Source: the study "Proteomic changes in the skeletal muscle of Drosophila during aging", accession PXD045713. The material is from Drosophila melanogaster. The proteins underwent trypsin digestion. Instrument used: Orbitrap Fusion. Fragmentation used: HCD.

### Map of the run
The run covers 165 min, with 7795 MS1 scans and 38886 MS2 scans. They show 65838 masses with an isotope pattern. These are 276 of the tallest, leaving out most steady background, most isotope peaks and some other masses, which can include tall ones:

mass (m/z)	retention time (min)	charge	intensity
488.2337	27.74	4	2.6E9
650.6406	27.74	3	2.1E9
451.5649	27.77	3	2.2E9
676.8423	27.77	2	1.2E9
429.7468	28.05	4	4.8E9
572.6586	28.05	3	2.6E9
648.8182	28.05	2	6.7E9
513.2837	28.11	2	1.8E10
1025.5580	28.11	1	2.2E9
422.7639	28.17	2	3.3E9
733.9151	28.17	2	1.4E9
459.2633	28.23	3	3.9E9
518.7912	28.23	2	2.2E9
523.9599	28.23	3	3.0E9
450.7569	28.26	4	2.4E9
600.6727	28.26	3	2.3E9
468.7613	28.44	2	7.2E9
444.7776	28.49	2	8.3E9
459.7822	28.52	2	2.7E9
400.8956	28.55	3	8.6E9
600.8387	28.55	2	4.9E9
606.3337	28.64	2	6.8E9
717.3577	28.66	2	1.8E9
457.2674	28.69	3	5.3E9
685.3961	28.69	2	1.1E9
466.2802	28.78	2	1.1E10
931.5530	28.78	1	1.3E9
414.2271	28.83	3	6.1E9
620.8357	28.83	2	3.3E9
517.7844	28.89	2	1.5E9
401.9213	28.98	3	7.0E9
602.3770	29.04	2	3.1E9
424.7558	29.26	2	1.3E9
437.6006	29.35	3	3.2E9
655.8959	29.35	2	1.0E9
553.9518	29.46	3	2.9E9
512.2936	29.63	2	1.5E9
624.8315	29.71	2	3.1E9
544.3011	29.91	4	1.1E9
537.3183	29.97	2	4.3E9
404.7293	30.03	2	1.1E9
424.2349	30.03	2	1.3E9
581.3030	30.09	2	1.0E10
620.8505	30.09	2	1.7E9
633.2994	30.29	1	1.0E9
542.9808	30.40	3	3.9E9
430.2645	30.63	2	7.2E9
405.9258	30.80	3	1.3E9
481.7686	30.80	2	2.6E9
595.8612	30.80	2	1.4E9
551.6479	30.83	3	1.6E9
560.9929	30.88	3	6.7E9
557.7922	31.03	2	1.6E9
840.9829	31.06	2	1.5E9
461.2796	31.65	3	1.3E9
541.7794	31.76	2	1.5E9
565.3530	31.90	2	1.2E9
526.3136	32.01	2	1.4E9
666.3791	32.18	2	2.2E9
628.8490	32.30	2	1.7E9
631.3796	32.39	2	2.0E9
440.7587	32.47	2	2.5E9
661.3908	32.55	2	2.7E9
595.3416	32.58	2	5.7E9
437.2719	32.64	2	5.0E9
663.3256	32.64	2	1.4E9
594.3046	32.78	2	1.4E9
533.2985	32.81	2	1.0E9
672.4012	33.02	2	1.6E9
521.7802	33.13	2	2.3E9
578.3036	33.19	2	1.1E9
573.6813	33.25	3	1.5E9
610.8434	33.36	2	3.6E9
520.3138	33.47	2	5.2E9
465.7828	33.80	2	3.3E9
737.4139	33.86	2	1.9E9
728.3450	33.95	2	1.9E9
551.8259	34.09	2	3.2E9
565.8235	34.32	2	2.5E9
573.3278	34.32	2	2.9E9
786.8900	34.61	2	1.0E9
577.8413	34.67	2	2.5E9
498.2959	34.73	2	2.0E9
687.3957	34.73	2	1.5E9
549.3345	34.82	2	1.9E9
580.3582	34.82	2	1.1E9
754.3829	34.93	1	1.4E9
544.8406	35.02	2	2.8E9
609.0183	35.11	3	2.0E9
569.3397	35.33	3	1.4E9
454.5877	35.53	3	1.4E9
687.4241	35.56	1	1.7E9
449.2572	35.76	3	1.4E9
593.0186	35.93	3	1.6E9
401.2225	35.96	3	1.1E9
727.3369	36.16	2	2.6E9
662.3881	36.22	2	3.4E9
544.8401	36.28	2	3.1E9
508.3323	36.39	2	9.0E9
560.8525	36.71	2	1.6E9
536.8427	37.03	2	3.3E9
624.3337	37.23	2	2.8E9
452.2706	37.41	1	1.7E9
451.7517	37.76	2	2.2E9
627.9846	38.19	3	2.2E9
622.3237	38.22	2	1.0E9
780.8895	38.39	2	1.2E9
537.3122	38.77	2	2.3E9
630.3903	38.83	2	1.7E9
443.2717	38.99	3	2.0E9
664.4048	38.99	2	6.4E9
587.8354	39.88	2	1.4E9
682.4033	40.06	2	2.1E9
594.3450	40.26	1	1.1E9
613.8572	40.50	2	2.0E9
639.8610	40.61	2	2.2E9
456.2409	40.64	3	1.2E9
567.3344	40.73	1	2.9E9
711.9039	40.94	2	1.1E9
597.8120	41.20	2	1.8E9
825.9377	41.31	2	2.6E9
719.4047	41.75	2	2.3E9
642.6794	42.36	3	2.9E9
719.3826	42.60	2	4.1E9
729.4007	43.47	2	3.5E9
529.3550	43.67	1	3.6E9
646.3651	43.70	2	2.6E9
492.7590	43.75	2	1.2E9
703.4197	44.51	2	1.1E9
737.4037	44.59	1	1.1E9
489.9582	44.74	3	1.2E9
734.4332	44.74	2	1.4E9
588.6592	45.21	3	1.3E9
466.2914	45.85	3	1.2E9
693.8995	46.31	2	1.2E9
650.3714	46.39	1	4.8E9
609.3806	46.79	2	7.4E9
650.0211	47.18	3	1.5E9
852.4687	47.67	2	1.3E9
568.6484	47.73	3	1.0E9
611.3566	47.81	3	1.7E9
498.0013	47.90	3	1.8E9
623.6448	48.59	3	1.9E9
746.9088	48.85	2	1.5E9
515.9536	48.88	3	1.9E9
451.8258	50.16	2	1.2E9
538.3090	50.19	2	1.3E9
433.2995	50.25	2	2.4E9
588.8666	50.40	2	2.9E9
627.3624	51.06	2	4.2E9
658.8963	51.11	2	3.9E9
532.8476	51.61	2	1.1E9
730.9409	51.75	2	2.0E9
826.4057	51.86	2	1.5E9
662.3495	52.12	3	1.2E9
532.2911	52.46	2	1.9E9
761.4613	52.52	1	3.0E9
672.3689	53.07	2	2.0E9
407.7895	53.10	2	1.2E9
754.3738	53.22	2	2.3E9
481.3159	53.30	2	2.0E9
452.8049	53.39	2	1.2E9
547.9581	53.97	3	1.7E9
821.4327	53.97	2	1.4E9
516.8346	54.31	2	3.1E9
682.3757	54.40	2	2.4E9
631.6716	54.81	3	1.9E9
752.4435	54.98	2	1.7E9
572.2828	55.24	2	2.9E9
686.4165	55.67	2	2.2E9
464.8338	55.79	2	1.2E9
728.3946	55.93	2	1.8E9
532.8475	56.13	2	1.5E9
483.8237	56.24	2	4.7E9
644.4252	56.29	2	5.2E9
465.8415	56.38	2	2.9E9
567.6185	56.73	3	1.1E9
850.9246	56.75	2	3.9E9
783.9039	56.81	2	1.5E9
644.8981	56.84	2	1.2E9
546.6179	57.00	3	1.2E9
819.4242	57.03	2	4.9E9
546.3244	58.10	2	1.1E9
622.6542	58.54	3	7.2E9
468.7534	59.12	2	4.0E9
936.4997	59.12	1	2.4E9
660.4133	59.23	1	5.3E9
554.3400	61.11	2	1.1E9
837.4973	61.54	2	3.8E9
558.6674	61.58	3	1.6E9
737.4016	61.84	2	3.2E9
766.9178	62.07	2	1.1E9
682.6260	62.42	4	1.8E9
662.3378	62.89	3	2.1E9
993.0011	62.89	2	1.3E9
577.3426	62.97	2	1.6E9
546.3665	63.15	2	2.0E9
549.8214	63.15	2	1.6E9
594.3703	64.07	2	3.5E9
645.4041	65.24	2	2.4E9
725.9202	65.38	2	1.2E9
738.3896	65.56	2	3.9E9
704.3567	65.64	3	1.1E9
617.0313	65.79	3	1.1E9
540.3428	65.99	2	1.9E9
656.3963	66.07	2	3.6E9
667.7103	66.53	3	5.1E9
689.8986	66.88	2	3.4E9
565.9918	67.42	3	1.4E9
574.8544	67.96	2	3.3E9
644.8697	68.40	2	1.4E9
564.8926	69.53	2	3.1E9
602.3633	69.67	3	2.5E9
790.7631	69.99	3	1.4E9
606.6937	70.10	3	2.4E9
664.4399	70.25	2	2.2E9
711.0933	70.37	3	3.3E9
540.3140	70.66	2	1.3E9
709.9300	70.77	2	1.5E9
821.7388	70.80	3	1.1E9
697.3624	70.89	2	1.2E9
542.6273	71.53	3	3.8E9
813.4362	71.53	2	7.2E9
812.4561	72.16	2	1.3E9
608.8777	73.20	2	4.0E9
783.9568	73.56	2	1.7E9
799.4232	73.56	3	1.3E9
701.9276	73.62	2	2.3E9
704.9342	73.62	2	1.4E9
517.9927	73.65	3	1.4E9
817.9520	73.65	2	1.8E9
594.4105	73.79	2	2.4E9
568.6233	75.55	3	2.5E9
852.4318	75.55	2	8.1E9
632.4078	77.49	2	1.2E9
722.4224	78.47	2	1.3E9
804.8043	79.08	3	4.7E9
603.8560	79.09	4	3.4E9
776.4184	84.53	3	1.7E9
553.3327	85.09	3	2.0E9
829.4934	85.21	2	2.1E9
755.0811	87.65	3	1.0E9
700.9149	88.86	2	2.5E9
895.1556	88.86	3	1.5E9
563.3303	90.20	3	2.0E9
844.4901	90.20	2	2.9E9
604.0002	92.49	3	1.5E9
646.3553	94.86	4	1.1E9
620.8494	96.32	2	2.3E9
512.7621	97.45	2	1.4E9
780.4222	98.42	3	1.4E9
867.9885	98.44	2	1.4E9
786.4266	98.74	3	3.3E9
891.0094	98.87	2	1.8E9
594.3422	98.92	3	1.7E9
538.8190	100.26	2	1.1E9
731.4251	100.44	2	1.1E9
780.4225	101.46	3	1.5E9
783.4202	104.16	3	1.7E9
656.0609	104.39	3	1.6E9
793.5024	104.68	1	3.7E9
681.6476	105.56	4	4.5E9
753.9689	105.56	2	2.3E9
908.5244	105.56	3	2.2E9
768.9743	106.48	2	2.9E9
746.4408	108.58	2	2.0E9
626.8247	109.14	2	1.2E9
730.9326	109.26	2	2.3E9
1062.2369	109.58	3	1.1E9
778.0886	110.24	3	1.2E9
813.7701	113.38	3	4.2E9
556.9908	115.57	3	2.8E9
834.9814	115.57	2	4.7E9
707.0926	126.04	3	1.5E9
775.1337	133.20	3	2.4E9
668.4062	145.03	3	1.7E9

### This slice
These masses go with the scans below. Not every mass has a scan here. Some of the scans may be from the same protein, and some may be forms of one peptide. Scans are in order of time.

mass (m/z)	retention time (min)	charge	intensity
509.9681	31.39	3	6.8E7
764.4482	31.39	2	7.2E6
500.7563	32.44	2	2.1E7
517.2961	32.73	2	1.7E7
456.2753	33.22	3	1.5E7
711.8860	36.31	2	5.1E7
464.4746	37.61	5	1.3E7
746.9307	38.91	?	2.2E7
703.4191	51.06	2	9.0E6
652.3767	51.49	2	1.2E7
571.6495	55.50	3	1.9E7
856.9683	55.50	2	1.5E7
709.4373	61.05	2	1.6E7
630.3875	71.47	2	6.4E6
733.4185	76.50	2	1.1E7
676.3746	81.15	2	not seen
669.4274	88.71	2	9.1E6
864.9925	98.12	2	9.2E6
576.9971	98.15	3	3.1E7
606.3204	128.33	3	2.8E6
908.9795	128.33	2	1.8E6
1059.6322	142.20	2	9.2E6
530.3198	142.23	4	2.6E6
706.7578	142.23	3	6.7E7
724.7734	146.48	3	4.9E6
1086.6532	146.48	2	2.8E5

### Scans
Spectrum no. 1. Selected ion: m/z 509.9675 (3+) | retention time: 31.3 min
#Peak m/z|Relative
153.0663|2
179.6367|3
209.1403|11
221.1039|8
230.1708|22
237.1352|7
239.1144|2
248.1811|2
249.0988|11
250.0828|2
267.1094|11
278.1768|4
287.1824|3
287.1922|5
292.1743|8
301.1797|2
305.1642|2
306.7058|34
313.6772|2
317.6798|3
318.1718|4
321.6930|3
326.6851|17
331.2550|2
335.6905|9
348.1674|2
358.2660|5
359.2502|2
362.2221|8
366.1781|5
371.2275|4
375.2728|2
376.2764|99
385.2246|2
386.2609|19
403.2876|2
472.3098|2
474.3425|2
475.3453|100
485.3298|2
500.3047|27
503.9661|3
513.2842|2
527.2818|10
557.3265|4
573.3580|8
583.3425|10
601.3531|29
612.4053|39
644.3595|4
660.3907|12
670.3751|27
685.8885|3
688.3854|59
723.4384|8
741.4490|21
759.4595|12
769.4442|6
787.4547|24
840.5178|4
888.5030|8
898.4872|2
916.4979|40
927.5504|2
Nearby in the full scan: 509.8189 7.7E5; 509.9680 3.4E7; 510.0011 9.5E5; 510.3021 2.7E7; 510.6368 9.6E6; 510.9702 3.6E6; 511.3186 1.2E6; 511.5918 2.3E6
Assigned peaks: y2 = 475.35 | y1 = 376.28 | b5 = 688.39 | b7 = 916.50 | y3 = 612.41 | y3++ = 306.71 | b4 = 601.35 | b3 = 500.30 | b5-H2O = 670.38 | b6 = 787.45 | tag ion = 230.17 | y4 = 741.45 | b2 = 386.26 | a6 = 759.46 | a5 = 660.39 | int(EH-H2O) = 249.10 | int(EH) = 267.11 | int(HV-CO) = 209.14 | b4-H2O = 583.34 | b8++ = 527.28 | y4-H2O = 723.44 | a4 = 573.36 | a7 = 888.50 | y4-H2O++ = 362.22 | int(HV) = 237.14 | b6-H2O = 769.44 | b1 = 287.19 | a2 = 358.27 | int(VEH) = 366.18 | y4++ = 371.23 | y5 = 840.52 | p-H2O+++ = 503.97 | a3 = 472.31 | int(EH-CO) = 239.11 | y6 = 927.55 | y1-NH3 = 359.25 | int(VEH-H2O) = 348.17 | b7-H2O = 898.49
Candidates: {"[TMT6plex]-GVNTSVEHVK[TMT6plex]": "99%"}

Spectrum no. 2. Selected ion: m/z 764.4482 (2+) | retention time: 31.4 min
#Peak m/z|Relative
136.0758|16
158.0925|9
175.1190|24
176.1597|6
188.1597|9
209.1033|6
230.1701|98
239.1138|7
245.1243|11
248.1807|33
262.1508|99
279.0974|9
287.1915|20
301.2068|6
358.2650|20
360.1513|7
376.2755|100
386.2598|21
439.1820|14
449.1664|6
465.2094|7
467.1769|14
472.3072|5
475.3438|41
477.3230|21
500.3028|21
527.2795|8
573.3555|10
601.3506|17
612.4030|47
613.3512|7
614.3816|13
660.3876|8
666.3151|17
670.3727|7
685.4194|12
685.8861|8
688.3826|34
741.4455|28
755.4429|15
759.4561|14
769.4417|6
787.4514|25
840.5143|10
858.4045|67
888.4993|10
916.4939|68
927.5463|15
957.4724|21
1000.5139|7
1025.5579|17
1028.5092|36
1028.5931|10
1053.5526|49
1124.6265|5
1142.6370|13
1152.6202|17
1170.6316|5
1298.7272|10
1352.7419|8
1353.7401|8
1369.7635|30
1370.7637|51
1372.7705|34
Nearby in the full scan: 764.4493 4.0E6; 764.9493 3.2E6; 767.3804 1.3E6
Same neutral mass as scan 1, in a different charge state and at about the same time. Recurring here: scan 1's b7, b8++, y1, y2, y3, y4, y5 and y6.
Assigned peaks: y1 = 376.28 | tag ion = 230.17 | b7 = 916.49 | b8 = 1053.55 | y3 = 612.40 | y2 = 475.34 | b5 = 688.38 | y4 = 741.45 | b6 = 787.45 | b3 = 500.30 | b2 = 386.26 | b1 = 287.19 | a2 = 358.27 | b9 = 1152.62 | a8 = 1025.56 | b4 = 601.35 | y6 = 927.55 | p-H2O++ = 755.44 | a6 = 759.46 | y8 = 1142.64 | y5 = 840.51 | a7 = 888.50 | y7 = 1028.59 | a4 = 573.36 | b8++ = 527.28 | a5 = 660.39 | b5-H2O = 670.37 | b6-H2O = 769.44 | a3 = 472.31 | y8-H2O = 1124.63
Candidates: {"[TMT6plex]-GVNTSVEHVK[TMT6plex]": "99%"}

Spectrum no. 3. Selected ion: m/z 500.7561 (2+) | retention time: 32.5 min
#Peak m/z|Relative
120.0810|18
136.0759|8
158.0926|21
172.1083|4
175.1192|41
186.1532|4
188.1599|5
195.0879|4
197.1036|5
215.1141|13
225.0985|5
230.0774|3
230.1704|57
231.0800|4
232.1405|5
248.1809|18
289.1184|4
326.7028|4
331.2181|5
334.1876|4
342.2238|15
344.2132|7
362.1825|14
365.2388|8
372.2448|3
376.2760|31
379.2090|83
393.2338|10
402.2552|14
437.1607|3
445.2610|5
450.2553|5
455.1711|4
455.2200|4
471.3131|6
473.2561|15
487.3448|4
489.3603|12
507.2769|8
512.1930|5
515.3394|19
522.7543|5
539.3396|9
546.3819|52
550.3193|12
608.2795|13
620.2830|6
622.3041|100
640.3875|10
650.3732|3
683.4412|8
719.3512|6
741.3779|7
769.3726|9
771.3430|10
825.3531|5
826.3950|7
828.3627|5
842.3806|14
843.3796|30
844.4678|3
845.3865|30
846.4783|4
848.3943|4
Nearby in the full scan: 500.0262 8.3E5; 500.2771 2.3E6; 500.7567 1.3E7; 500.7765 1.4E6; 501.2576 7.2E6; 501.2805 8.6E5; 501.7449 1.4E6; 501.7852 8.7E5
Assigned peaks: b4 = 622.30 | y3 = 379.21 | tag ion = 230.17 | y1 = 175.12 | y1-NH3 = 158.09 | imm. F = 120.08 | y3-NH3 = 362.18 | y6 = 608.28 | y2-NH3 = 215.11 | b1 = 393.23 | b5 = 769.37 | b3 = 507.28 | a1 = 365.24 | imm. Y = 136.08 | a5 = 741.38 | b6 = 826.40 | y2 = 232.14 | b2 = 450.26 | int(GGD) = 230.08
Candidates: {"[TMT6plex]-YGGDFGR": "99%"}

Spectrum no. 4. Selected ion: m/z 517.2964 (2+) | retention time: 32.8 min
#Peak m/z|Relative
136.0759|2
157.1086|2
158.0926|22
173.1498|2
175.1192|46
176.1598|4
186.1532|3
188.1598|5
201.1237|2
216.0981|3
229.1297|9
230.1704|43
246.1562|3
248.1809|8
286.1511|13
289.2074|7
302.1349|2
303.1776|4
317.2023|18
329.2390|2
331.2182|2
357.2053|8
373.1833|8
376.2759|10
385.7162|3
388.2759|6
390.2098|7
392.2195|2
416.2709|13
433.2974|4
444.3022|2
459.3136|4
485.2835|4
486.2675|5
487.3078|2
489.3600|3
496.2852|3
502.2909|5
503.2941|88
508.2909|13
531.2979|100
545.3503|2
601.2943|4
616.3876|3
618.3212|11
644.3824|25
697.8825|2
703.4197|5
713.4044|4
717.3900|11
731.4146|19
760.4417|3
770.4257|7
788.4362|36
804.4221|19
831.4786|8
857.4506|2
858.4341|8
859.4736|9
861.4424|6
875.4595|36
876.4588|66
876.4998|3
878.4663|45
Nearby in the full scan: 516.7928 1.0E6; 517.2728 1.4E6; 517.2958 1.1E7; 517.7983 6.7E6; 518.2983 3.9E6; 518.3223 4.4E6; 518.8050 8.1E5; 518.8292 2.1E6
Assigned peaks: b3 = 531.30 | y5 = 503.29 | y1 = 175.12 | tag ion = 230.17 | b6 = 788.44 | b4 = 644.38 | y1-NH3 = 158.09 | b5 = 731.41 | b1 = 317.20 | b2 = 416.27 | p-H2O++ = 508.29 | y3-NH3 = 286.15 | y6 = 618.32 | y7 = 717.39 | b7 = 859.47 | y2-NH3 = 229.13 | a7 = 831.48 | y4-NH3 = 373.18 | b6-H2O = 770.43 | a1 = 289.21 | y4 = 390.21 | a2 = 388.28 | a5 = 703.42 | y5-NH3 = 486.27 | y5-H2O = 485.28 | y3 = 303.18 | b5-H2O = 713.40 | y6-NH3 = 601.29 | a4 = 616.39 | a6 = 760.44 | y2 = 246.16 | int(SGA) = 216.10 | int(LS) = 201.12 | y1-H2O = 157.11
Candidates: {"[TMT6plex]-SVDLSGAR": "99%"}

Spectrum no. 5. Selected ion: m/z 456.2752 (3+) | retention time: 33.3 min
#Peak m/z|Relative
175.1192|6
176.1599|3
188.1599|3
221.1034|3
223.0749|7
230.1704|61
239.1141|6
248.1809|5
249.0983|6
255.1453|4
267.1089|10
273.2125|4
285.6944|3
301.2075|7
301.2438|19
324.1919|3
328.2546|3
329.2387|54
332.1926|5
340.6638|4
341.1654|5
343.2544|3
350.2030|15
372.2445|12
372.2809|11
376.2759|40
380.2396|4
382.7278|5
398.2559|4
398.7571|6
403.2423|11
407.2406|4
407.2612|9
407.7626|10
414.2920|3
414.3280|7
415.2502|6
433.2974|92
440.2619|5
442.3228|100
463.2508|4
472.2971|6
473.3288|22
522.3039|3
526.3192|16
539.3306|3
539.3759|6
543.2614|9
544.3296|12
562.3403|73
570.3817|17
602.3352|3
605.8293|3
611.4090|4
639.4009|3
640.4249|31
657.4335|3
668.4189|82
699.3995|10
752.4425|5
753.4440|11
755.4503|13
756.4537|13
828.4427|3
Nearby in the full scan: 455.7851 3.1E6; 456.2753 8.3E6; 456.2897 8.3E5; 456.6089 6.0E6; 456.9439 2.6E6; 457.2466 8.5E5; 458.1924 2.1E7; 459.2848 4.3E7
Assigned peaks: b2 = 442.32 | y2 = 433.30 | b4 = 668.42 | y3 = 562.34 | tag ion = 230.17 | b1 = 329.24 | y1 = 376.28 | a4 = 640.42 | a1 = 301.24 | y4++ = 350.20 | y3-H2O = 544.33 | b5++ = 403.24 | y4 = 699.40 | int(EH) = 267.11 | a2 = 414.33 | b3 = 539.38 | int(EH-CO) = 239.11 | int(EH-H2O) = 249.10 | y6++ = 463.25 | y5 = 828.44
Candidates: {"[TMT6plex]-VLPEHEGK[TMT6plex]": "99%"}

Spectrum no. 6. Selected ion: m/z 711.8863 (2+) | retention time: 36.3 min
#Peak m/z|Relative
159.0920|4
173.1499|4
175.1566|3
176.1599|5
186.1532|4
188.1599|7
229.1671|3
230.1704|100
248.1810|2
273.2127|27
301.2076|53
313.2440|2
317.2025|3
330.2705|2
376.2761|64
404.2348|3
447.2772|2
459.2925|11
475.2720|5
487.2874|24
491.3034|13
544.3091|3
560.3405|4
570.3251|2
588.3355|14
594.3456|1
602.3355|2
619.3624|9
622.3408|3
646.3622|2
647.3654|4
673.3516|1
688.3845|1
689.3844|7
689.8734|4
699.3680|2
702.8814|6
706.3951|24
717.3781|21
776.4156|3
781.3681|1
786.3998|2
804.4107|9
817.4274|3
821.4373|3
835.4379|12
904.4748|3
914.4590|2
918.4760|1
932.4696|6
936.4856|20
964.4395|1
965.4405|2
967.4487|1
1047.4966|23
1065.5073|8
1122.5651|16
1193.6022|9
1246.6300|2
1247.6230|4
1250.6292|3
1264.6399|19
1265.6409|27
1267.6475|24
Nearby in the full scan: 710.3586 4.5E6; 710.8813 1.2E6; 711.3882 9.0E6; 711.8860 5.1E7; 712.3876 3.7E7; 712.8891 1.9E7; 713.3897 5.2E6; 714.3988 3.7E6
Assigned peaks: tag ion = 230.17 | y1 = 376.28 | b1 = 301.21 | a1 = 273.21 | b2 = 487.29 | y4 = 706.40 | b7 = 1047.50 | b4 = 717.38 | y6 = 936.49 | y7 = 1122.57 | b3 = 588.34 | y2 = 491.30 | y5 = 835.44 | a2 = 459.29 | y3 = 619.36 | b5 = 804.41 | a4 = 689.38 | b6 = 932.47 | p-H2O++ = 702.88 | a3 = 560.34 | imm. W = 159.09 | a6 = 904.47 | y5-H2O = 817.43 | a5 = 776.42 | b4-H2O = 699.37 | y3-NH3 = 602.34 | b3-H2O = 570.33 | b6-H2O = 914.46 | b5-H2O = 786.40 | y6-H2O = 918.48 | y4-H2O = 688.38
Candidates: {"[TMT6plex]-AWTESQDK[TMT6plex]": "99%"}

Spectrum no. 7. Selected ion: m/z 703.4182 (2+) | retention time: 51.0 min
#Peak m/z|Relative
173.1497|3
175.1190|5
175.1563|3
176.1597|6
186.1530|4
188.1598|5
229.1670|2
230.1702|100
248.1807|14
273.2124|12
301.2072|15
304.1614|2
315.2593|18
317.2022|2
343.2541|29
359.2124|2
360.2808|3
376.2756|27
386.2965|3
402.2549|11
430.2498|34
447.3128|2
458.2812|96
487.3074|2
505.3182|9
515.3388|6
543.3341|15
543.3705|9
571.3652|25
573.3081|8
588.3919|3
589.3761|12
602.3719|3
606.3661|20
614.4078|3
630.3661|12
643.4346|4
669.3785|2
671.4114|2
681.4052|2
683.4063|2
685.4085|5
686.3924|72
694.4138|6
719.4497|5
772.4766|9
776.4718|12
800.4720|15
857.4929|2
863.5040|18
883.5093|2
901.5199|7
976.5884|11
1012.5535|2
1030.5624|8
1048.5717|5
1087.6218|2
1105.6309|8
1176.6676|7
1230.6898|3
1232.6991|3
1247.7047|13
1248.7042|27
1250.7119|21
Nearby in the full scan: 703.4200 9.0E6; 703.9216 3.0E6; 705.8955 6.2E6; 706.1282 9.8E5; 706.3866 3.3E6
Assigned peaks: tag ion = 230.17 | b2 = 430.25 | y1 = 376.28 | y3 = 606.37 | y6 = 863.50 | b6 = 800.47 | b1 = 301.21 | b3 = 543.33 | b4 = 630.37 | y5 = 776.47 | a1 = 273.21 | y7 = 976.59 | a2 = 402.25 | a6 = 772.48 | y2 = 505.32 | b8 = 1030.56 | y8 = 1105.63 | b7 = 901.52 | p-H2O++ = 694.41 | a3 = 515.34 | y4 = 719.45 | a4 = 602.37 | b8-H2O = 1012.55 | b7-H2O = 883.51 | y2-H2O = 487.31 | b5-H2O = 669.38 | y8-H2O = 1087.62
Candidates: {"[TMT6plex]-AELSGITEK[TMT6plex]": "99%"}

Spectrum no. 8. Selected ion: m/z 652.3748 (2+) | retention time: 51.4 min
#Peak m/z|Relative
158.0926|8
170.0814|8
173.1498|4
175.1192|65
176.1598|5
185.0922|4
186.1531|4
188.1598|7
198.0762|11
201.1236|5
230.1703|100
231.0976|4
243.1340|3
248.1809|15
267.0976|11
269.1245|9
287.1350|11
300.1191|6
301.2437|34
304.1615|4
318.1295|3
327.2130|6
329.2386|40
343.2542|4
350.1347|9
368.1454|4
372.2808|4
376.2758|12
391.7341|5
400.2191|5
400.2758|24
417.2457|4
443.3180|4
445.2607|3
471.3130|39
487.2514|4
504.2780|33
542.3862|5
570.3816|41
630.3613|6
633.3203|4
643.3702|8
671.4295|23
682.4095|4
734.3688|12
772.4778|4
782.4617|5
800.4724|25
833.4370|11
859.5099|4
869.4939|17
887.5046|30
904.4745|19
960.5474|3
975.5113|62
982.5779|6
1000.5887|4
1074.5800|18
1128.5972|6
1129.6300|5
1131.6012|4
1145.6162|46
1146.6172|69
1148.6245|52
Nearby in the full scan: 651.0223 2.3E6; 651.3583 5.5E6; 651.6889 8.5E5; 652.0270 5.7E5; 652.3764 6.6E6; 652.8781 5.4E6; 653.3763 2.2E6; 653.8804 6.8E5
Assigned peaks: tag ion = 230.17 | y1 = 175.12 | y9 = 975.51 | b4 = 570.38 | b1 = 329.24 | b3 = 471.31 | a1 = 301.24 | y4 = 504.28 | b7 = 887.50 | b6 = 800.47 | b2 = 400.28 | b5 = 671.43 | y8 = 904.47 | b7-H2O = 869.49 | y6 = 734.37 | y7 = 833.44 | y2-NH3 = 287.14 | p-H2O++ = 643.37 | y1-NH3 = 158.09 | b8-H2O = 982.58 | int(TES-H2O) = 300.12 | b9 = 1129.63 | int(VT) = 201.12 | b6-H2O = 782.46 | y3-NH3 = 400.22 | a4 = 542.39 | y5 = 633.32 | a6 = 772.48 | y2 = 304.16 | b8 = 1000.59 | a3 = 443.32 | a2 = 372.28 | int(TE) = 231.10 | a7 = 859.51 | y3 = 417.25 | y4-NH3 = 487.25 | int(TES) = 318.13 | int(LE) = 243.13
Candidates: {"[TMT6plex]-VAAVTESLER": "99%"}

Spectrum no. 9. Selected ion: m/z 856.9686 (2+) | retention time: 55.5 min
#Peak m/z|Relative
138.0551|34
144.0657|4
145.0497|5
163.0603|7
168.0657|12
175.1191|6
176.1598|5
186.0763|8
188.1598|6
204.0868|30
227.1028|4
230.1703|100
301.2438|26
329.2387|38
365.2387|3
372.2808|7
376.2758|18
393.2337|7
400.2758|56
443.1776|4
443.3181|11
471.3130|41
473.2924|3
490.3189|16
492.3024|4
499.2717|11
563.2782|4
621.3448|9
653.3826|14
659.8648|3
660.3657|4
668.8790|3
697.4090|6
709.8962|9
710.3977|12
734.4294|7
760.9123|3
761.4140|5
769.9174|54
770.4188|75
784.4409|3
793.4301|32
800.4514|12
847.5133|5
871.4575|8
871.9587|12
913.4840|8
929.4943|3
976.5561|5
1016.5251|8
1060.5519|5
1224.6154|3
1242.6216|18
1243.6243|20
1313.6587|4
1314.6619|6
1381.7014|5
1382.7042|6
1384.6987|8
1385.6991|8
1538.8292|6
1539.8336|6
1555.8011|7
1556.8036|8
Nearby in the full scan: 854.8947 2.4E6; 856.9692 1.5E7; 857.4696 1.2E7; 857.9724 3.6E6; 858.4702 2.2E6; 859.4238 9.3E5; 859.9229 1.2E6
Assigned peaks: tag ion = 230.17 | b2 = 400.28 | b3 = 471.31 | b1 = 329.24 | a1 = 301.24 | y8 13C = 1243.62 | y8 = 1242.62 | y1 = 376.28 | y2 = 490.32 | y3 = 653.38 | y4 = 800.45 | a3 = 443.32 | b7 = 913.48 | y10 13C = 1385.70 | y10 = 1384.70 | y6 = 1016.53 | a2 = 372.28 | y9 13C = 1314.66 | b5 = 697.41 | b8 = 1060.55 | y9 = 1313.66 | int(PESE) = 443.18 | y2-NH3 = 473.29 | y5 = 929.49 | y8-H2O = 1224.62 | b6 = 784.44
Candidates: {"[TMT6plex]-VAAPESEFYNK[TMT6plex]": "99%"}

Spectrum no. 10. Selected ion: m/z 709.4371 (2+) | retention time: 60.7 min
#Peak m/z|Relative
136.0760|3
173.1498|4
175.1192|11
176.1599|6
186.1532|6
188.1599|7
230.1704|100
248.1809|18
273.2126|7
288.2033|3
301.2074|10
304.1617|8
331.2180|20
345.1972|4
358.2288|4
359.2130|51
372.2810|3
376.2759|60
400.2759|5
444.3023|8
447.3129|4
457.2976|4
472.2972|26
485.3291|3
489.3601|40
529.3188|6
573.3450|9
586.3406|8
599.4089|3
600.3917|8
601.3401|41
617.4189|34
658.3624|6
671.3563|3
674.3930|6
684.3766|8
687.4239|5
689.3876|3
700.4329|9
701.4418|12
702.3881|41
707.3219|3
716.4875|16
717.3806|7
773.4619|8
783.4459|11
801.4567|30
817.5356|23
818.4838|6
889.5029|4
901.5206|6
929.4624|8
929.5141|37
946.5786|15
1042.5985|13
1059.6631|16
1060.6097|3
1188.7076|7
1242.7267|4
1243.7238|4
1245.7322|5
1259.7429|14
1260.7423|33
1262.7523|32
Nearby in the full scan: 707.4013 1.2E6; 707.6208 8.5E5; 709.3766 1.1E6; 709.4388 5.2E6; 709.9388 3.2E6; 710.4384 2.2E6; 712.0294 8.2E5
Assigned peaks: tag ion = 230.17 | y1 = 376.28 | b1 = 359.21 | b3 = 601.34 | b4 = 702.39 | y2 = 489.36 | b6 = 929.51 | y3 = 617.42 | b5 = 801.46 | b2 = 472.30 | y5 = 817.54 | a1 = 331.22 | y4 = 716.49 | y7 = 1059.66 | y6 = 946.58 | b7 = 1042.60 | b5-H2O = 783.45 | a3 = 573.35 | p-H2O++ = 700.43 | a5 = 773.46 | a2 = 444.30 | b4-H2O = 684.38 | y3-NH3 = 600.39 | a4 = 674.39 | a6 = 901.52 | y3-H2O = 599.41
Candidates: {"[TMT6plex]-ELETVQLK[TMT6plex]": "99%"}

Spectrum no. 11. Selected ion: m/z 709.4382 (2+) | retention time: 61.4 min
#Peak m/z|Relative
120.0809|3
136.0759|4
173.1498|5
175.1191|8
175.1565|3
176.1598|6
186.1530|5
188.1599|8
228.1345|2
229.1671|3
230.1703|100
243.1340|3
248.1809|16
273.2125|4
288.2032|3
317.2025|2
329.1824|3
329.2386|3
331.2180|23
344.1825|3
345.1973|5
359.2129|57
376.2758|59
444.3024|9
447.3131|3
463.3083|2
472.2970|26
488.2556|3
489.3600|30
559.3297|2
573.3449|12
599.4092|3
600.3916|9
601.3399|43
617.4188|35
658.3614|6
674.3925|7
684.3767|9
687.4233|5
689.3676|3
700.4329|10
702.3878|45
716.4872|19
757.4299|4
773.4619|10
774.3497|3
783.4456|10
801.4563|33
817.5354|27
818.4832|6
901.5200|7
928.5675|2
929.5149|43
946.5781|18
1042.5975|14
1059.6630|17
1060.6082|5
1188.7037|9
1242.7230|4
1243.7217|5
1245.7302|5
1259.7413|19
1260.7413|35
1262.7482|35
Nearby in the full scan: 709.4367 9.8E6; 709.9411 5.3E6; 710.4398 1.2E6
The same precursor as scan 10. Shared peaks include scan 10's b7, y1, y2, y3, y4, y5, y6 and y7.
Assigned peaks: tag ion = 230.17 | y1 = 376.28 | b1 = 359.21 | b4 = 702.39 | b3 = 601.34 | b6 = 929.51 | y3 = 617.42 | b5 = 801.46 | y2 = 489.36 | y5 = 817.54 | b2 = 472.30 | a1 = 331.22 | y4 = 716.49 | y6 = 946.58 | y7 = 1059.66 | b7 = 1042.60 | a3 = 573.34 | p-H2O++ = 700.43 | b5-H2O = 783.45 | a5 = 773.46 | a2 = 444.30 | y3-NH3 = 600.39 | b4-H2O = 684.38 | a4 = 674.39 | a6 = 901.52 | int(LET) = 344.18 | y3-H2O = 599.41 | int(LE) = 243.13 | int(TVQ) = 329.18 | int(VQ) = 228.13 | y6-H2O = 928.57
Candidates: {"[TMT6plex]-ELETVQLK[TMT6plex]": "99%"}

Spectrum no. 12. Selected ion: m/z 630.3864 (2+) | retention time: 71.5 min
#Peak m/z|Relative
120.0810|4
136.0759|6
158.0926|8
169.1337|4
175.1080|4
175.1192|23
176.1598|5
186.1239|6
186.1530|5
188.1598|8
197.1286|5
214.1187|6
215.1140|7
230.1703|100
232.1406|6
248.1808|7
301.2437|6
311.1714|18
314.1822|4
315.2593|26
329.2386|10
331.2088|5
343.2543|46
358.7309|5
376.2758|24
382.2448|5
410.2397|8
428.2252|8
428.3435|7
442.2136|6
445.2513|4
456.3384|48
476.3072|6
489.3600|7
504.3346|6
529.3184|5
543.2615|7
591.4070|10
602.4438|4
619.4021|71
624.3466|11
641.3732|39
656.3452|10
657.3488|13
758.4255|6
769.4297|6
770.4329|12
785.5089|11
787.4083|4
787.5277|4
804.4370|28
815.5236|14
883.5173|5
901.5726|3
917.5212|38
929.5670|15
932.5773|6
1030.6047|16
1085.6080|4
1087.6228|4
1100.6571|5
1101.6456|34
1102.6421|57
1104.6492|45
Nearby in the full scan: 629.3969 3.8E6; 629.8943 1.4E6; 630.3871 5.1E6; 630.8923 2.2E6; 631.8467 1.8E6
Assigned peaks: tag ion = 230.17 | b3 = 619.40 | b2 = 456.34 | b1 = 343.25 | y6 = 641.37 | y8 = 917.52 | y7 = 804.44 | a1 = 315.26 | y1 = 175.12 | int(PVN) = 311.17 | b6 = 929.57 | b5 = 815.52 | y6-NH3 = 624.35 | a3 = 591.41 | y1-NH3 = 158.09 | y4-NH3 = 428.23 | int(PVNV) = 410.24 | a2 = 428.34 | y2-NH3 = 215.11 | int(VN-CO) = 186.12 | imm. Y = 136.08 | y2 = 232.14 | int(VN) = 214.12 | int(PV) = 197.13 | y3 = 331.21 | int(PV-CO) = 169.13 | y4 = 445.25 | y7-NH3 = 787.41 | a5 = 787.53 | y3-NH3 = 314.18 | a6 = 901.57
Candidates: {"[TMT6plex]-LLYPVNVGR": "99%"}

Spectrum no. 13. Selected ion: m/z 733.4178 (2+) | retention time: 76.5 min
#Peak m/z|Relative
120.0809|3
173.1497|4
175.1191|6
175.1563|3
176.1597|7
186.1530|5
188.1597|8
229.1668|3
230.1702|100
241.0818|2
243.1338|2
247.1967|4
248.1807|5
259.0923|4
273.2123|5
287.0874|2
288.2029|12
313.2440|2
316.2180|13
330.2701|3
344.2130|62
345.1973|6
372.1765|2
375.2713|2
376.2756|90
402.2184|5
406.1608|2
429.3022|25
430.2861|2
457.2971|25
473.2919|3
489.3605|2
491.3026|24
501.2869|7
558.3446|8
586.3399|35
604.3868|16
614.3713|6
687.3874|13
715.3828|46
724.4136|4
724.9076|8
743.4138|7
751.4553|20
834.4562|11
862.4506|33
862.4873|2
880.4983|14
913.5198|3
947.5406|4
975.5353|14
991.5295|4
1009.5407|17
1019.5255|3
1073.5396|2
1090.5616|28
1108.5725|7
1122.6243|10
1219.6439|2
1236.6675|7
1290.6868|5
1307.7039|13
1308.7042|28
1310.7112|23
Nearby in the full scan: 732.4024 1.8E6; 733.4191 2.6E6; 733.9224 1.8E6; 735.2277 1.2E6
Assigned peaks: tag ion = 230.17 | y1 = 376.28 | b1 = 344.21 | b4 = 715.38 | b3 = 586.34 | b5 = 862.45 | b7 = 1090.56 | a2 = 429.30 | b2 = 457.30 | y2 = 491.30 | y4 = 751.46 | y6 = 1009.54 | y3 = 604.39 | y5 = 880.50 | b6 = 975.54 | a1 = 316.22 | a4 = 687.39 | a5 = 834.46 | y7 = 1122.62 | a3 = 558.34 | p-NH3++ = 724.91 | y6-H2O = 991.53 | int(EE) = 259.09 | p-H2O++ = 724.41 | a6 = 947.54 | y2-H2O = 473.29 | imm. F = 120.08 | int(IE) = 243.13 | int(EEF) = 406.16 | y5-H2O = 862.49 | int(EE-H2O) = 241.08 | b7-NH3 = 1073.54 | int(IEE) = 372.18
Candidates: {"[TMT6plex]-NIEEFIDK[TMT6plex]": "99%"}

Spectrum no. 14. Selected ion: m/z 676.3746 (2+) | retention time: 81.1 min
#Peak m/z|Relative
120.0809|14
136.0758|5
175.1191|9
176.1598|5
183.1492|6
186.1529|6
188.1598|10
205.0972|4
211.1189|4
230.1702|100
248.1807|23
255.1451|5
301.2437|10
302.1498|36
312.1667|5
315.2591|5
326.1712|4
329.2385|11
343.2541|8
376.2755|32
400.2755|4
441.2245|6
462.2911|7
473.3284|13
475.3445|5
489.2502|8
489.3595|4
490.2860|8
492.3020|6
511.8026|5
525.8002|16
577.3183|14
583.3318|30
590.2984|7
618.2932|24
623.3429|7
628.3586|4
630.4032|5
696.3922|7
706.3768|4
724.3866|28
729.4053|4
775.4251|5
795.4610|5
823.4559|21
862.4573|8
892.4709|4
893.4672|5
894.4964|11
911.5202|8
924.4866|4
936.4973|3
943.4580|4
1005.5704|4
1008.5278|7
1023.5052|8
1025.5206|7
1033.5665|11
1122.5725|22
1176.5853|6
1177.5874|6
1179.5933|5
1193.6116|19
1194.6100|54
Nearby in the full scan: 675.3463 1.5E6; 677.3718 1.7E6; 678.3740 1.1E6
Assigned peaks: tag ion = 230.17 | imm. F = 120.08 | b1 = 329.24 | a1 = 301.24 | y1 = 175.12 | y9 = 1023.51 | b3 = 623.34 | b2 = 492.30 | y3-NH3 = 312.17 | y2-NH3 = 255.15 | imm. Y = 136.08 | b6 = 924.49 | y7 = 729.41
Candidates: {"[TMT6plex]-VYMPFGVGPR": "65%"}

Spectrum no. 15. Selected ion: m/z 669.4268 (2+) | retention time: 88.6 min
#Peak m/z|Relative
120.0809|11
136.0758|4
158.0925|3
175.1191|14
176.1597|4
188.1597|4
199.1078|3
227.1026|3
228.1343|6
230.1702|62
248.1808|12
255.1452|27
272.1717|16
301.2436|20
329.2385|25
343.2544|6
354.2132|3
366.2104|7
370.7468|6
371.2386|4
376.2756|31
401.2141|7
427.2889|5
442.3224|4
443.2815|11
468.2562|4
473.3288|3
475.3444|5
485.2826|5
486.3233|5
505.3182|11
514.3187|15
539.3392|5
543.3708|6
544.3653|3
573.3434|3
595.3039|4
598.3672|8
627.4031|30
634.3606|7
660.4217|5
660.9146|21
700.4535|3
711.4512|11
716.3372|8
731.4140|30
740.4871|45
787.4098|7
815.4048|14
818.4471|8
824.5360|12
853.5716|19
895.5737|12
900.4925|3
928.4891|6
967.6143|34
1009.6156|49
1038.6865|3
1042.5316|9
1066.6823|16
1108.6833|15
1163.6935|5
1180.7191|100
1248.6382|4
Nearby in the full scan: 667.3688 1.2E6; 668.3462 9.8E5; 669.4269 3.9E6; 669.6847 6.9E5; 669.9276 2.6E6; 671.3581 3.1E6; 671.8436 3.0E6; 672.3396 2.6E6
Assigned peaks: tag ion = 230.17 | y9 = 1009.62 | b5 = 740.49 | b7 = 967.61 | b4 = 627.40 | y2-NH3 = 255.15 | b1 = 329.24 | p-NH3++ = 660.91 | a1 = 301.24 | b6 = 853.57 | y2 = 272.17 | b8 = 1066.68 | b3 = 514.32 | y1 = 175.12 | y7 = 824.54 | y8 = 895.57 | b2 = 443.28 | y6 = 711.45 | y5 = 598.37 | int(IN) = 228.13 | a3 = 486.32 | p-H2O++ = 660.42 | y4 = 485.28 | y4-NH3 = 468.26 | y3 = 371.24 | y3-NH3 = 354.21 | y1-NH3 = 158.09 | a8 = 1038.69
Candidates: {"[TMT6plex]-VNALLINVPR": "99%"}

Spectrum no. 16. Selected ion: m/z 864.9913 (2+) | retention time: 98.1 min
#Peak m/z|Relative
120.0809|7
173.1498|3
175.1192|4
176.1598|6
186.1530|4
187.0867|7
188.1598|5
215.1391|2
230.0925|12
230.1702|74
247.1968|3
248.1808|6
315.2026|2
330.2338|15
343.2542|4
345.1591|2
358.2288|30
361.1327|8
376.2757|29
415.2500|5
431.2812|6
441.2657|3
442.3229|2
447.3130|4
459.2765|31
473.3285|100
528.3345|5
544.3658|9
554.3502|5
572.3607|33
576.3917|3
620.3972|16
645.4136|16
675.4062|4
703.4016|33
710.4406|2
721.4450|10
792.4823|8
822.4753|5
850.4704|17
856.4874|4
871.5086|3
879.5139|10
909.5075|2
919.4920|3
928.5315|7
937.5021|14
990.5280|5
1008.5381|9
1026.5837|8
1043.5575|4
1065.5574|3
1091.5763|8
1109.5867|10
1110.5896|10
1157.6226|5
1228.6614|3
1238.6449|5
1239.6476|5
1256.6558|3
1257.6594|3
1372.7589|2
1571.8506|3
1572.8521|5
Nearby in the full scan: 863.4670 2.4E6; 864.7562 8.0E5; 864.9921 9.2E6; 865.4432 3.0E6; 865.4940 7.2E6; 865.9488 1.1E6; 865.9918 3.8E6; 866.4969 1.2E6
Assigned peaks: y2 = 473.33 | tag ion = 230.17 | b4 = 703.40 | b3 = 572.36 | b2 = 459.28 | b1 = 358.23 | y1 = 376.28 | b5 = 850.47 | y3 = 620.40 | a1 = 330.23 | b6 = 937.50 | b8 13C = 1110.59 | y4 = 721.45 | y6 = 879.51 | b8 = 1109.59 | a3 = 544.37 | b7 = 1008.54 | b8-H2O = 1091.58 | y7 = 1026.58 | y5 = 792.48 | imm. F = 120.08 | a2 = 431.28 | b3-H2O = 554.35 | b9-H2O 13C = 1239.65 | y8 = 1157.62 | a5 = 822.48 | b7-H2O = 990.53 | b9-H2O = 1238.64 | a4 = 675.41 | b6-H2O = 919.49 | b2-H2O = 441.27 | b9 13C = 1257.66 | b9 = 1256.66 | a9 = 1228.66 | int(TL) = 215.14 | a6 = 909.51
Candidates: {"[TMT6plex]-QTLMFSATFPK[TMT6plex]": "99%"}

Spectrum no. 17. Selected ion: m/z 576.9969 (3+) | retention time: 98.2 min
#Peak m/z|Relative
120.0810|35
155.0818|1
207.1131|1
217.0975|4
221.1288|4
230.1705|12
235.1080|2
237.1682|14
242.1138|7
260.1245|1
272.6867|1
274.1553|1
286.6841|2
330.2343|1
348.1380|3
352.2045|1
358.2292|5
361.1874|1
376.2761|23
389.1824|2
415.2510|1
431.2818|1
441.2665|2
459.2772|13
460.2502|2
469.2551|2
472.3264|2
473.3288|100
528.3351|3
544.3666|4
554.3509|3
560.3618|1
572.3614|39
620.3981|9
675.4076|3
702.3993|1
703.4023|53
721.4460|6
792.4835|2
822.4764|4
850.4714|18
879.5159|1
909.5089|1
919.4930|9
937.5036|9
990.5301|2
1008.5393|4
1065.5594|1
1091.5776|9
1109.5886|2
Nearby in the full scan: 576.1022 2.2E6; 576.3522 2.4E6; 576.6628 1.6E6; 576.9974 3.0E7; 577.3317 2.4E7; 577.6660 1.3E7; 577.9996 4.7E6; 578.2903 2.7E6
Same neutral mass as scan 16, at another charge and at about the same time. The peaks in common include that scan's b7, b8, y1, y2, y3, y4, y5 and y6.
Assigned peaks: y2 = 473.33 | b4 = 703.40 | b3 = 572.36 | imm. F = 120.08 | y1 = 376.28 | b5 = 850.47 | y2++ = 237.17 | b2 = 459.28 | tag ion = 230.17 | y3 = 620.40 | b6-H2O = 919.49 | b8-H2O = 1091.58 | b6 = 937.50 | int(SAT-H2O) = 242.11 | y4 = 721.45 | b1 = 358.23 | int(FS-H2O) = 217.10 | a3 = 544.37 | a5 = 822.48 | b7 = 1008.54 | a4 = 675.41 | b3-H2O = 554.35 | int(FS) = 235.11 | b7-H2O = 990.53 | b8 = 1109.59 | b2-H2O = 441.27 | y5 = 792.48 | int(FS-CO) = 207.11 | a6 = 909.51 | y6 = 879.52 | int(SAT) = 260.12 | a2 = 431.28 | a1 = 330.23
Candidates: {"[TMT6plex]-QTLMFSATFPK[TMT6plex]": "99%"}

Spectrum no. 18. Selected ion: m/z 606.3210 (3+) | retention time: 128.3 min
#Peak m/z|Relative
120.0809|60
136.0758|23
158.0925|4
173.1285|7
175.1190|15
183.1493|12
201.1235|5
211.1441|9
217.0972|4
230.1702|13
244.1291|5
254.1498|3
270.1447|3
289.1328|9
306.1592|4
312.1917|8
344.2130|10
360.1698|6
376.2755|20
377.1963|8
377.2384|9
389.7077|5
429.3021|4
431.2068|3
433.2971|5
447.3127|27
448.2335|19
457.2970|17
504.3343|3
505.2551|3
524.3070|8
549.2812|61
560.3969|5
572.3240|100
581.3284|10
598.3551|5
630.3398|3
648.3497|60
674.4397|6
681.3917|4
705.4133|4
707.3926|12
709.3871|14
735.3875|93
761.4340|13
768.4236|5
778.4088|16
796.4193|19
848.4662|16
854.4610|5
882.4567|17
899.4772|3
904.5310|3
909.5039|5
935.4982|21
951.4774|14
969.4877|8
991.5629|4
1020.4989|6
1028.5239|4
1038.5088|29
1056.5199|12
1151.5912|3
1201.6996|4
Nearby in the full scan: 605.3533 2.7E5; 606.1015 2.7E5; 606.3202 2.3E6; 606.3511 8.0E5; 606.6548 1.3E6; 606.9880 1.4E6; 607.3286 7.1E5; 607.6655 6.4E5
Assigned peaks: b3 = 572.32 | b4 = 735.39 | y5 = 549.28 | imm. F = 120.08 | y6 = 648.35 | b7-H2O = 1038.51 | imm. Y = 136.08 | y9 = 935.50 | y4 = 448.23 | b2 = 457.30 | b5 = 882.46 | y8 = 848.47 | y1 = 175.12 | b6-H2O = 951.48 | tag ion = 230.17 | y7 = 761.43 | a4 = 707.39 | b7 = 1056.52 | b1 = 344.21 | y2-NH3 = 289.13 | b6 = 969.49 | y3 = 377.20 | int(SL-CO) = 173.13 | y3-NH3 = 360.17 | int(TAA) = 244.13 | int(SL) = 201.12 | a5 = 854.46 | a2 = 429.30 | a7 = 1028.52 | y2 = 306.16 | y1-NH3 = 158.09 | b8-H2O = 1151.59 | y4-NH3 = 431.21 | y6-H2O = 630.34
Candidates: {"[TMT6plex]-NIDYFSSLVTAAMR": "99%"}

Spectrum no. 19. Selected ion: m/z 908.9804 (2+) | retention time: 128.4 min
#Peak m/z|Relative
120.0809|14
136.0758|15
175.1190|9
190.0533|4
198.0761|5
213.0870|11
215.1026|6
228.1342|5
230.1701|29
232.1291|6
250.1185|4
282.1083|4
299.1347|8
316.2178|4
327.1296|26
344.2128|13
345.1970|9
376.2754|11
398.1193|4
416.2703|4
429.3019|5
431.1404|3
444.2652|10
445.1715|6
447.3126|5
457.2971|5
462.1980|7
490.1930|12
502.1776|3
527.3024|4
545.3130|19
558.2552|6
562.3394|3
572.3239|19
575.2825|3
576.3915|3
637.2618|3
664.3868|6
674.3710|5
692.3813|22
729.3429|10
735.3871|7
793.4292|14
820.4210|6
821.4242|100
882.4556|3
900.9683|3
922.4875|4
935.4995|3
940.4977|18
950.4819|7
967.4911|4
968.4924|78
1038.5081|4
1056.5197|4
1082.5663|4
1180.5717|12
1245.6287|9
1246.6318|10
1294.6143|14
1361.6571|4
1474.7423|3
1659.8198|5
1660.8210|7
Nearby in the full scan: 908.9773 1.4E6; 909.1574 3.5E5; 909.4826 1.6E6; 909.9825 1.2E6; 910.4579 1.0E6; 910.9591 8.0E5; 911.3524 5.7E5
Same neutral mass as scan 18, in a different charge state and at about the same time. Recurring here: that scan's b1, b2, b3, b4, b5, b7, y1 and y9.
Assigned peaks: tag ion = 230.17 | b3 = 572.32 | imm. Y = 136.08 | imm. F = 120.08 | b1 = 344.21 | y11 13C = 1246.63 | y1 = 175.12 | y11 = 1245.63 | b4 = 735.39 | b2 = 457.30 | a2 = 429.30 | b7 = 1056.52 | y10 = 1082.57 | b7-H2O = 1038.51 | a1 = 316.22 | y9 = 935.50 | b5 = 882.46
Candidates: {"[TMT6plex]-NIDYFSSLVTAAMR": "99%"}

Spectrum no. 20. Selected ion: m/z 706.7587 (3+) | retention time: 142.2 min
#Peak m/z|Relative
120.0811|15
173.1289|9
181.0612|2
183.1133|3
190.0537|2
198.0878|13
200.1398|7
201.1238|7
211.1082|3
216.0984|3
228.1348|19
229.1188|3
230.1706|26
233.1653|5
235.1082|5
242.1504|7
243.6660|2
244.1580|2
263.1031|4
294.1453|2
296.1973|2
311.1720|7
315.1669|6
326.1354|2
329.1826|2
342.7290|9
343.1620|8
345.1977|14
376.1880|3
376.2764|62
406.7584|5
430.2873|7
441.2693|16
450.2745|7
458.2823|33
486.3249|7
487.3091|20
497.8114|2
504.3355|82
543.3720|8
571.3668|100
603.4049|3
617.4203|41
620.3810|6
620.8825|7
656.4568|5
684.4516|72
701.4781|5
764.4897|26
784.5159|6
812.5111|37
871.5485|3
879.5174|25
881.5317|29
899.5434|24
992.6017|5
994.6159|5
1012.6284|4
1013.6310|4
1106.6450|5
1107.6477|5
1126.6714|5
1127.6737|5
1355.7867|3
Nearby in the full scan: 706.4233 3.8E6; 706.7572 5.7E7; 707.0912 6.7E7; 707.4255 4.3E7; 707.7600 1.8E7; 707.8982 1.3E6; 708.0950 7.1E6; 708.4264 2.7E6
Assigned peaks: b3 = 571.37 | y2 = 504.34 | b4 = 684.45 | y1 = 376.28 | y3 = 617.42 | b5 = 812.51 | b2 = 458.28 | b6-H2O = 881.53 | y4 = 764.49 | tag ion = 230.17 | y5 = 879.52 | b6 = 899.54 | y2-NH3 = 487.31 | int(LN) = 228.13 | imm. F = 120.08 | b1 = 345.20 | int(QS-H2O) = 198.09 | int(SL-CO) = 173.13 | int(NLD) = 343.16 | a3 = 543.37 | int(LN-CO) = 200.14 | int(SL) = 201.12 | int(LQ) = 242.15 | int(LQS-H2O) = 311.17 | y2-H2O = 486.32 | a2 = 430.29 | int(SLN) = 315.17 | a5 = 784.52 | b7-H2O = 994.62 | b8 13C = 1127.67 | a4 = 656.46 | b8 = 1126.67 | y7 13C = 1107.65 | y6 = 992.60 | int(DF-CO) = 235.11 | y7 = 1106.65 | b7 13C = 1013.63 | b7 = 1012.63 | int(DF) = 263.10 | int(SL-H2O) = 183.11 | int(QS) = 216.10 | a6 = 871.55 | int(LD) = 229.12 | int(LDF) = 376.19 | y2-NH3++ = 244.16 | int(LQS) = 329.18
Candidates: {"[TMT6plex]-DLLLQSLNLDFLQK[TMT6plex]": "99%"}

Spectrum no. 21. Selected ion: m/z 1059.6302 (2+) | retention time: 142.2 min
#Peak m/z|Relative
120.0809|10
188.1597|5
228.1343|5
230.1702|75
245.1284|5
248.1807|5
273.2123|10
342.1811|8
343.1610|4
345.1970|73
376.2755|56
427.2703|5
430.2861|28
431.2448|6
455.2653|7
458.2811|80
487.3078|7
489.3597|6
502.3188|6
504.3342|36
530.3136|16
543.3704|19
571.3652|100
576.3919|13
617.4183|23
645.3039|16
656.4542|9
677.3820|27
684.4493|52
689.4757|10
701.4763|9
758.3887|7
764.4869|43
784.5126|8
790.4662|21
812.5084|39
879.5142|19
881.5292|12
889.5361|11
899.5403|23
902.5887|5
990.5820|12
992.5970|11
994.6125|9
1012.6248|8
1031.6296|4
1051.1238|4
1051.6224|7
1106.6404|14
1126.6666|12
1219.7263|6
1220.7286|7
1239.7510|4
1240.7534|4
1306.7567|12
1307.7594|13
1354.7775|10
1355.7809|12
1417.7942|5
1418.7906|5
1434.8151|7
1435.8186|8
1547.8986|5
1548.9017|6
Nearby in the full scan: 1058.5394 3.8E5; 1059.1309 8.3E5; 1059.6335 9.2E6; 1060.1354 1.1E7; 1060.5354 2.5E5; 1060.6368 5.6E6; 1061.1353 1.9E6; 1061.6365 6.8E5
Same neutral mass as scan 20, at another charge and at about the same time. Shared peaks include that scan's b8, y1, y2, y3, y4, y5, y6 and y7.
Assigned peaks: b3 = 571.37 | b2 = 458.28 | tag ion = 230.17 | b1 = 345.20 | y1 = 376.28 | b4 = 684.45 | y4 = 764.49 | b5 = 812.51 | y2 = 504.33 | a2 = 430.29 | y3 = 617.42 | b6 = 899.54 | a3 = 543.37 | y5 = 879.51 | y7 = 1106.64 | y9 13C = 1307.76 | b6-H2O = 881.53 | b8 = 1126.67 | b10 13C = 1355.78 | y9 = 1306.76 | y6 = 992.60 | b10 = 1354.78 | imm. F = 120.08 | b7-H2O = 994.61 | a4 = 656.45 | y10 13C = 1435.82 | a5 = 784.51 | b7 = 1012.62 | y2-NH3 = 487.31 | p-NH3++ 13C = 1051.62 | y8 13C = 1220.73 | y10 = 1434.82 | y8 = 1219.73 | y11 13C = 1548.90 | y10-NH3 13C = 1418.79 | int(LN) = 228.13 | y10-NH3 = 1417.79 | y11 = 1547.90 | b9 13C = 1240.75 | int(NLD) = 343.16 | b9 = 1239.75 | p-NH3++ = 1051.12
Candidates: {"[TMT6plex]-DLLLQSLNLDFLQK[TMT6plex]": "99%"}

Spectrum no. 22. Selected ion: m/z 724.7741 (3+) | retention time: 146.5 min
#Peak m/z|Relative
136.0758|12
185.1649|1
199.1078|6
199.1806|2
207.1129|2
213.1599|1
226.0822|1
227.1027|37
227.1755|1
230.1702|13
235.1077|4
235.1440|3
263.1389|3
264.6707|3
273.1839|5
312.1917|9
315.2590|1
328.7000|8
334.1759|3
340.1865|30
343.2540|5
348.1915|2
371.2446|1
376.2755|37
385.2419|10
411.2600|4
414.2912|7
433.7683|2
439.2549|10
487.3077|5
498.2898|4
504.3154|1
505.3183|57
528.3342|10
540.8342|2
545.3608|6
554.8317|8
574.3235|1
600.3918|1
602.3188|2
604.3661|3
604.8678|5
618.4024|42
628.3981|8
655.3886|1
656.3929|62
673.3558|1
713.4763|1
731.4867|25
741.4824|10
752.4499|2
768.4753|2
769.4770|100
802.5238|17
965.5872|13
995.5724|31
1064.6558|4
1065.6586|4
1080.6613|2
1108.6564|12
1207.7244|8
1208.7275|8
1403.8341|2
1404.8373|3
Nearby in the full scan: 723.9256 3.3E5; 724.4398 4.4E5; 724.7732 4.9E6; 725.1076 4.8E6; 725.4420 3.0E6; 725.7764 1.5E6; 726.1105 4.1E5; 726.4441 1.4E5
Assigned peaks: b5 = 769.48 | b4 = 656.39 | y2 = 505.32 | y3 = 618.40 | int(PE) = 227.10 | y1 = 376.28 | b7 = 995.57 | int(IPE) = 340.19 | y4 = 731.49 | y5 = 802.52 | y6 = 965.59 | tag ion = 230.17 | b8 = 1108.66 | imm. Y = 136.08 | b3 = 528.33 | int(PEIV) = 439.25 | a5 = 741.48 | a4 = 628.40 | b9 13C = 1208.73 | b9 = 1207.72 | b2 = 414.29 | int(PE-CO) = 199.11 | y2-H2O = 487.31 | b1 = 343.25 | int(YA) = 235.11 | y7 13C = 1065.66 | y7 = 1064.66 | int(VY) = 263.14 | y10 13C = 1404.84 | int(VY-CO) = 235.14 | int(VYA) = 334.18 | int(YA-CO) = 207.11 | int(YAL) = 348.19 | int(LL-CO) = 199.18 | y10 = 1403.83 | int(PEIVY) = 602.32 | a8 = 1080.66 | b5-NH3 = 752.45 | int(PEIVYA) = 673.36 | int(IV) = 213.16 | y4-H2O = 713.48 | a1 = 315.26 | y3-H2O = 600.39 | int(IV-CO) = 185.16 | int(LL) = 227.18
Candidates: {"[TMT6plex]-LANQIPEIVYALLEK[TMT6plex]": "99%"}

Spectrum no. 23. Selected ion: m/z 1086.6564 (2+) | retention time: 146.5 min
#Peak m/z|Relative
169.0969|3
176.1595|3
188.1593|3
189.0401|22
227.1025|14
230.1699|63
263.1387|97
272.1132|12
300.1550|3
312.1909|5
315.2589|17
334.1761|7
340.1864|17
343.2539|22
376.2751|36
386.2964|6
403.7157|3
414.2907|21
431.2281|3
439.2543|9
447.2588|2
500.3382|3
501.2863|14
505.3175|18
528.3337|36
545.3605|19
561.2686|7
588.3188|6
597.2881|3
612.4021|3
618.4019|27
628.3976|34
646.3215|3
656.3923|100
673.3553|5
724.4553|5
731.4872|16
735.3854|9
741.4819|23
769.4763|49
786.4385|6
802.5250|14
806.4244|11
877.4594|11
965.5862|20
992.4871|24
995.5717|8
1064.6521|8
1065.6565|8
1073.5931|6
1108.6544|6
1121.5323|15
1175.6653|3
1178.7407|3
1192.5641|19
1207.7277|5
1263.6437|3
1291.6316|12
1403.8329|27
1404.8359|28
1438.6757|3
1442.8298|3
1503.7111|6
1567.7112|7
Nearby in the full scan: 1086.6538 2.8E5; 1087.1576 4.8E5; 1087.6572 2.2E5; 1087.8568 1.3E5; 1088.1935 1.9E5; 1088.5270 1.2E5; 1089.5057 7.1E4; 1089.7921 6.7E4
The same neutral mass as scan 22, at another charge and at about the same time. Shared peaks include scan 22's y1, y2, y3, y4, y5, y6, y7 and y10.
Assigned peaks: b4 = 656.39 | int(VY) = 263.14 | tag ion = 230.17 | b5 = 769.48 | y1 = 376.28 | b3 = 528.33 | a4 = 628.40 | y10 13C = 1404.84 | y3 = 618.40 | y10 = 1403.83 | a5 = 741.48 | b1 = 343.25 | b2 = 414.29 | y6 = 965.59 | y2 = 505.32 | a1 = 315.26 | int(IPE) = 340.19 | y4 = 731.49 | int(PE) = 227.10 | y5 = 802.53 | int(PEIV) = 439.25 | b7 = 995.57 | y7 13C = 1065.66 | y7 = 1064.65 | int(VYA) = 334.18 | b8 = 1108.65 | a2 = 386.30 | b9 = 1207.73 | int(PEIVYA) = 673.36 | a3 = 500.34 | int(IVYA) = 447.26
Candidates: {"[TMT6plex]-LANQIPEIVYALLEK[TMT6plex]": "99%"}

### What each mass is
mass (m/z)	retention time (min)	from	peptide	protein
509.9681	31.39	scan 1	[TMT6plex]-GVNTSVEHVK[TMT6plex]	CG10038
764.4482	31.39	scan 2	[TMT6plex]-GVNTSVEHVK[TMT6plex]	CG10038
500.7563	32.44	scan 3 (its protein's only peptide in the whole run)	[TMT6plex]-YGGDFGR	GH27779p (Q9VQ52) (rests on one peptide)
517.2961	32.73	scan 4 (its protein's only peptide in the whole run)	[TMT6plex]-SVDLSGAR	Pyroxd1 (rests on one peptide)
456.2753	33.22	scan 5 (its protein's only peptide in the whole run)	[TMT6plex]-VLPEHEGK[TMT6plex]	LD36945p (Q9VK18) (rests on one peptide)
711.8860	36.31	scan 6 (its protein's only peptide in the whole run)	[TMT6plex]-AWTESQDK[TMT6plex]	Calcyclin-binding protein (Q9W3Y3) (rests on one peptide)
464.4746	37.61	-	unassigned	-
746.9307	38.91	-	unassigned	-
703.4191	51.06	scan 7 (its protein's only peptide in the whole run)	[TMT6plex]-AELSGITEK[TMT6plex]	Polr1E (rests on one peptide)
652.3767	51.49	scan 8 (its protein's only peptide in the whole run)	[TMT6plex]-VAAVTESLER	Phospholipid-transporting ATPase (Q9VK06) (rests on one peptide)
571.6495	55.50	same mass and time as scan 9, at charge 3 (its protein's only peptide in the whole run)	[TMT6plex]-VAAPESEFYNK[TMT6plex]	Ntmt (rests on one peptide)
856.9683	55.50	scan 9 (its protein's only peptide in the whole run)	[TMT6plex]-VAAPESEFYNK[TMT6plex]	Ntmt (rests on one peptide)
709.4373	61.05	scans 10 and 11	[TMT6plex]-ELETVQLK[TMT6plex]	Nt5a
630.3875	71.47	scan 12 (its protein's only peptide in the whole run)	[TMT6plex]-LLYPVNVGR	RE67001p (Q7JRE1) (rests on one peptide)
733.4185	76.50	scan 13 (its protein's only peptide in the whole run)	[TMT6plex]-NIEEFIDK[TMT6plex]	oys (rests on one peptide)
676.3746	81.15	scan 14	[TMT6plex]-VYMPFGVGPR (uncertain)	Cyp9h1, if the peptide is right
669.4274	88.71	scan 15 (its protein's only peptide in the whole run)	[TMT6plex]-VNALLINVPR	ocn (rests on one peptide)
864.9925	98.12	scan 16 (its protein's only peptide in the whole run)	[TMT6plex]-QTLMFSATFPK[TMT6plex]	bel (rests on one peptide)
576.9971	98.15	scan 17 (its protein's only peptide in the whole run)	[TMT6plex]-QTLMFSATFPK[TMT6plex]	bel (rests on one peptide)
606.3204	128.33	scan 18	[TMT6plex]-NIDYFSSLVTAAMR	Cyp9h1
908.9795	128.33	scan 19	[TMT6plex]-NIDYFSSLVTAAMR	Cyp9h1
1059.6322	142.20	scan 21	[TMT6plex]-DLLLQSLNLDFLQK[TMT6plex]	Nt5a
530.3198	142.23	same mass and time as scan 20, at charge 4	[TMT6plex]-DLLLQSLNLDFLQK[TMT6plex]	Nt5a
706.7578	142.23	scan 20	[TMT6plex]-DLLLQSLNLDFLQK[TMT6plex]	Nt5a
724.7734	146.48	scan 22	[TMT6plex]-LANQIPEIVYALLEK[TMT6plex]	CG10038
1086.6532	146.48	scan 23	[TMT6plex]-LANQIPEIVYALLEK[TMT6plex]	CG10038

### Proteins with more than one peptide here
- Scans 1, 2, 22 and 23: 2 peptides of FAM172 family protein homolog CG10038 (CG10038, Q95RN0). These scans cover residues 80-94 and 192-201 of its 325 residues.
- Scans 10, 11, 20 and 21: 2 peptides of 5'-nucleotidase domain-containing protein 1 (Nt5a, Q961B3). These scans cover residues 152-165 and 522-529 of its 534 residues.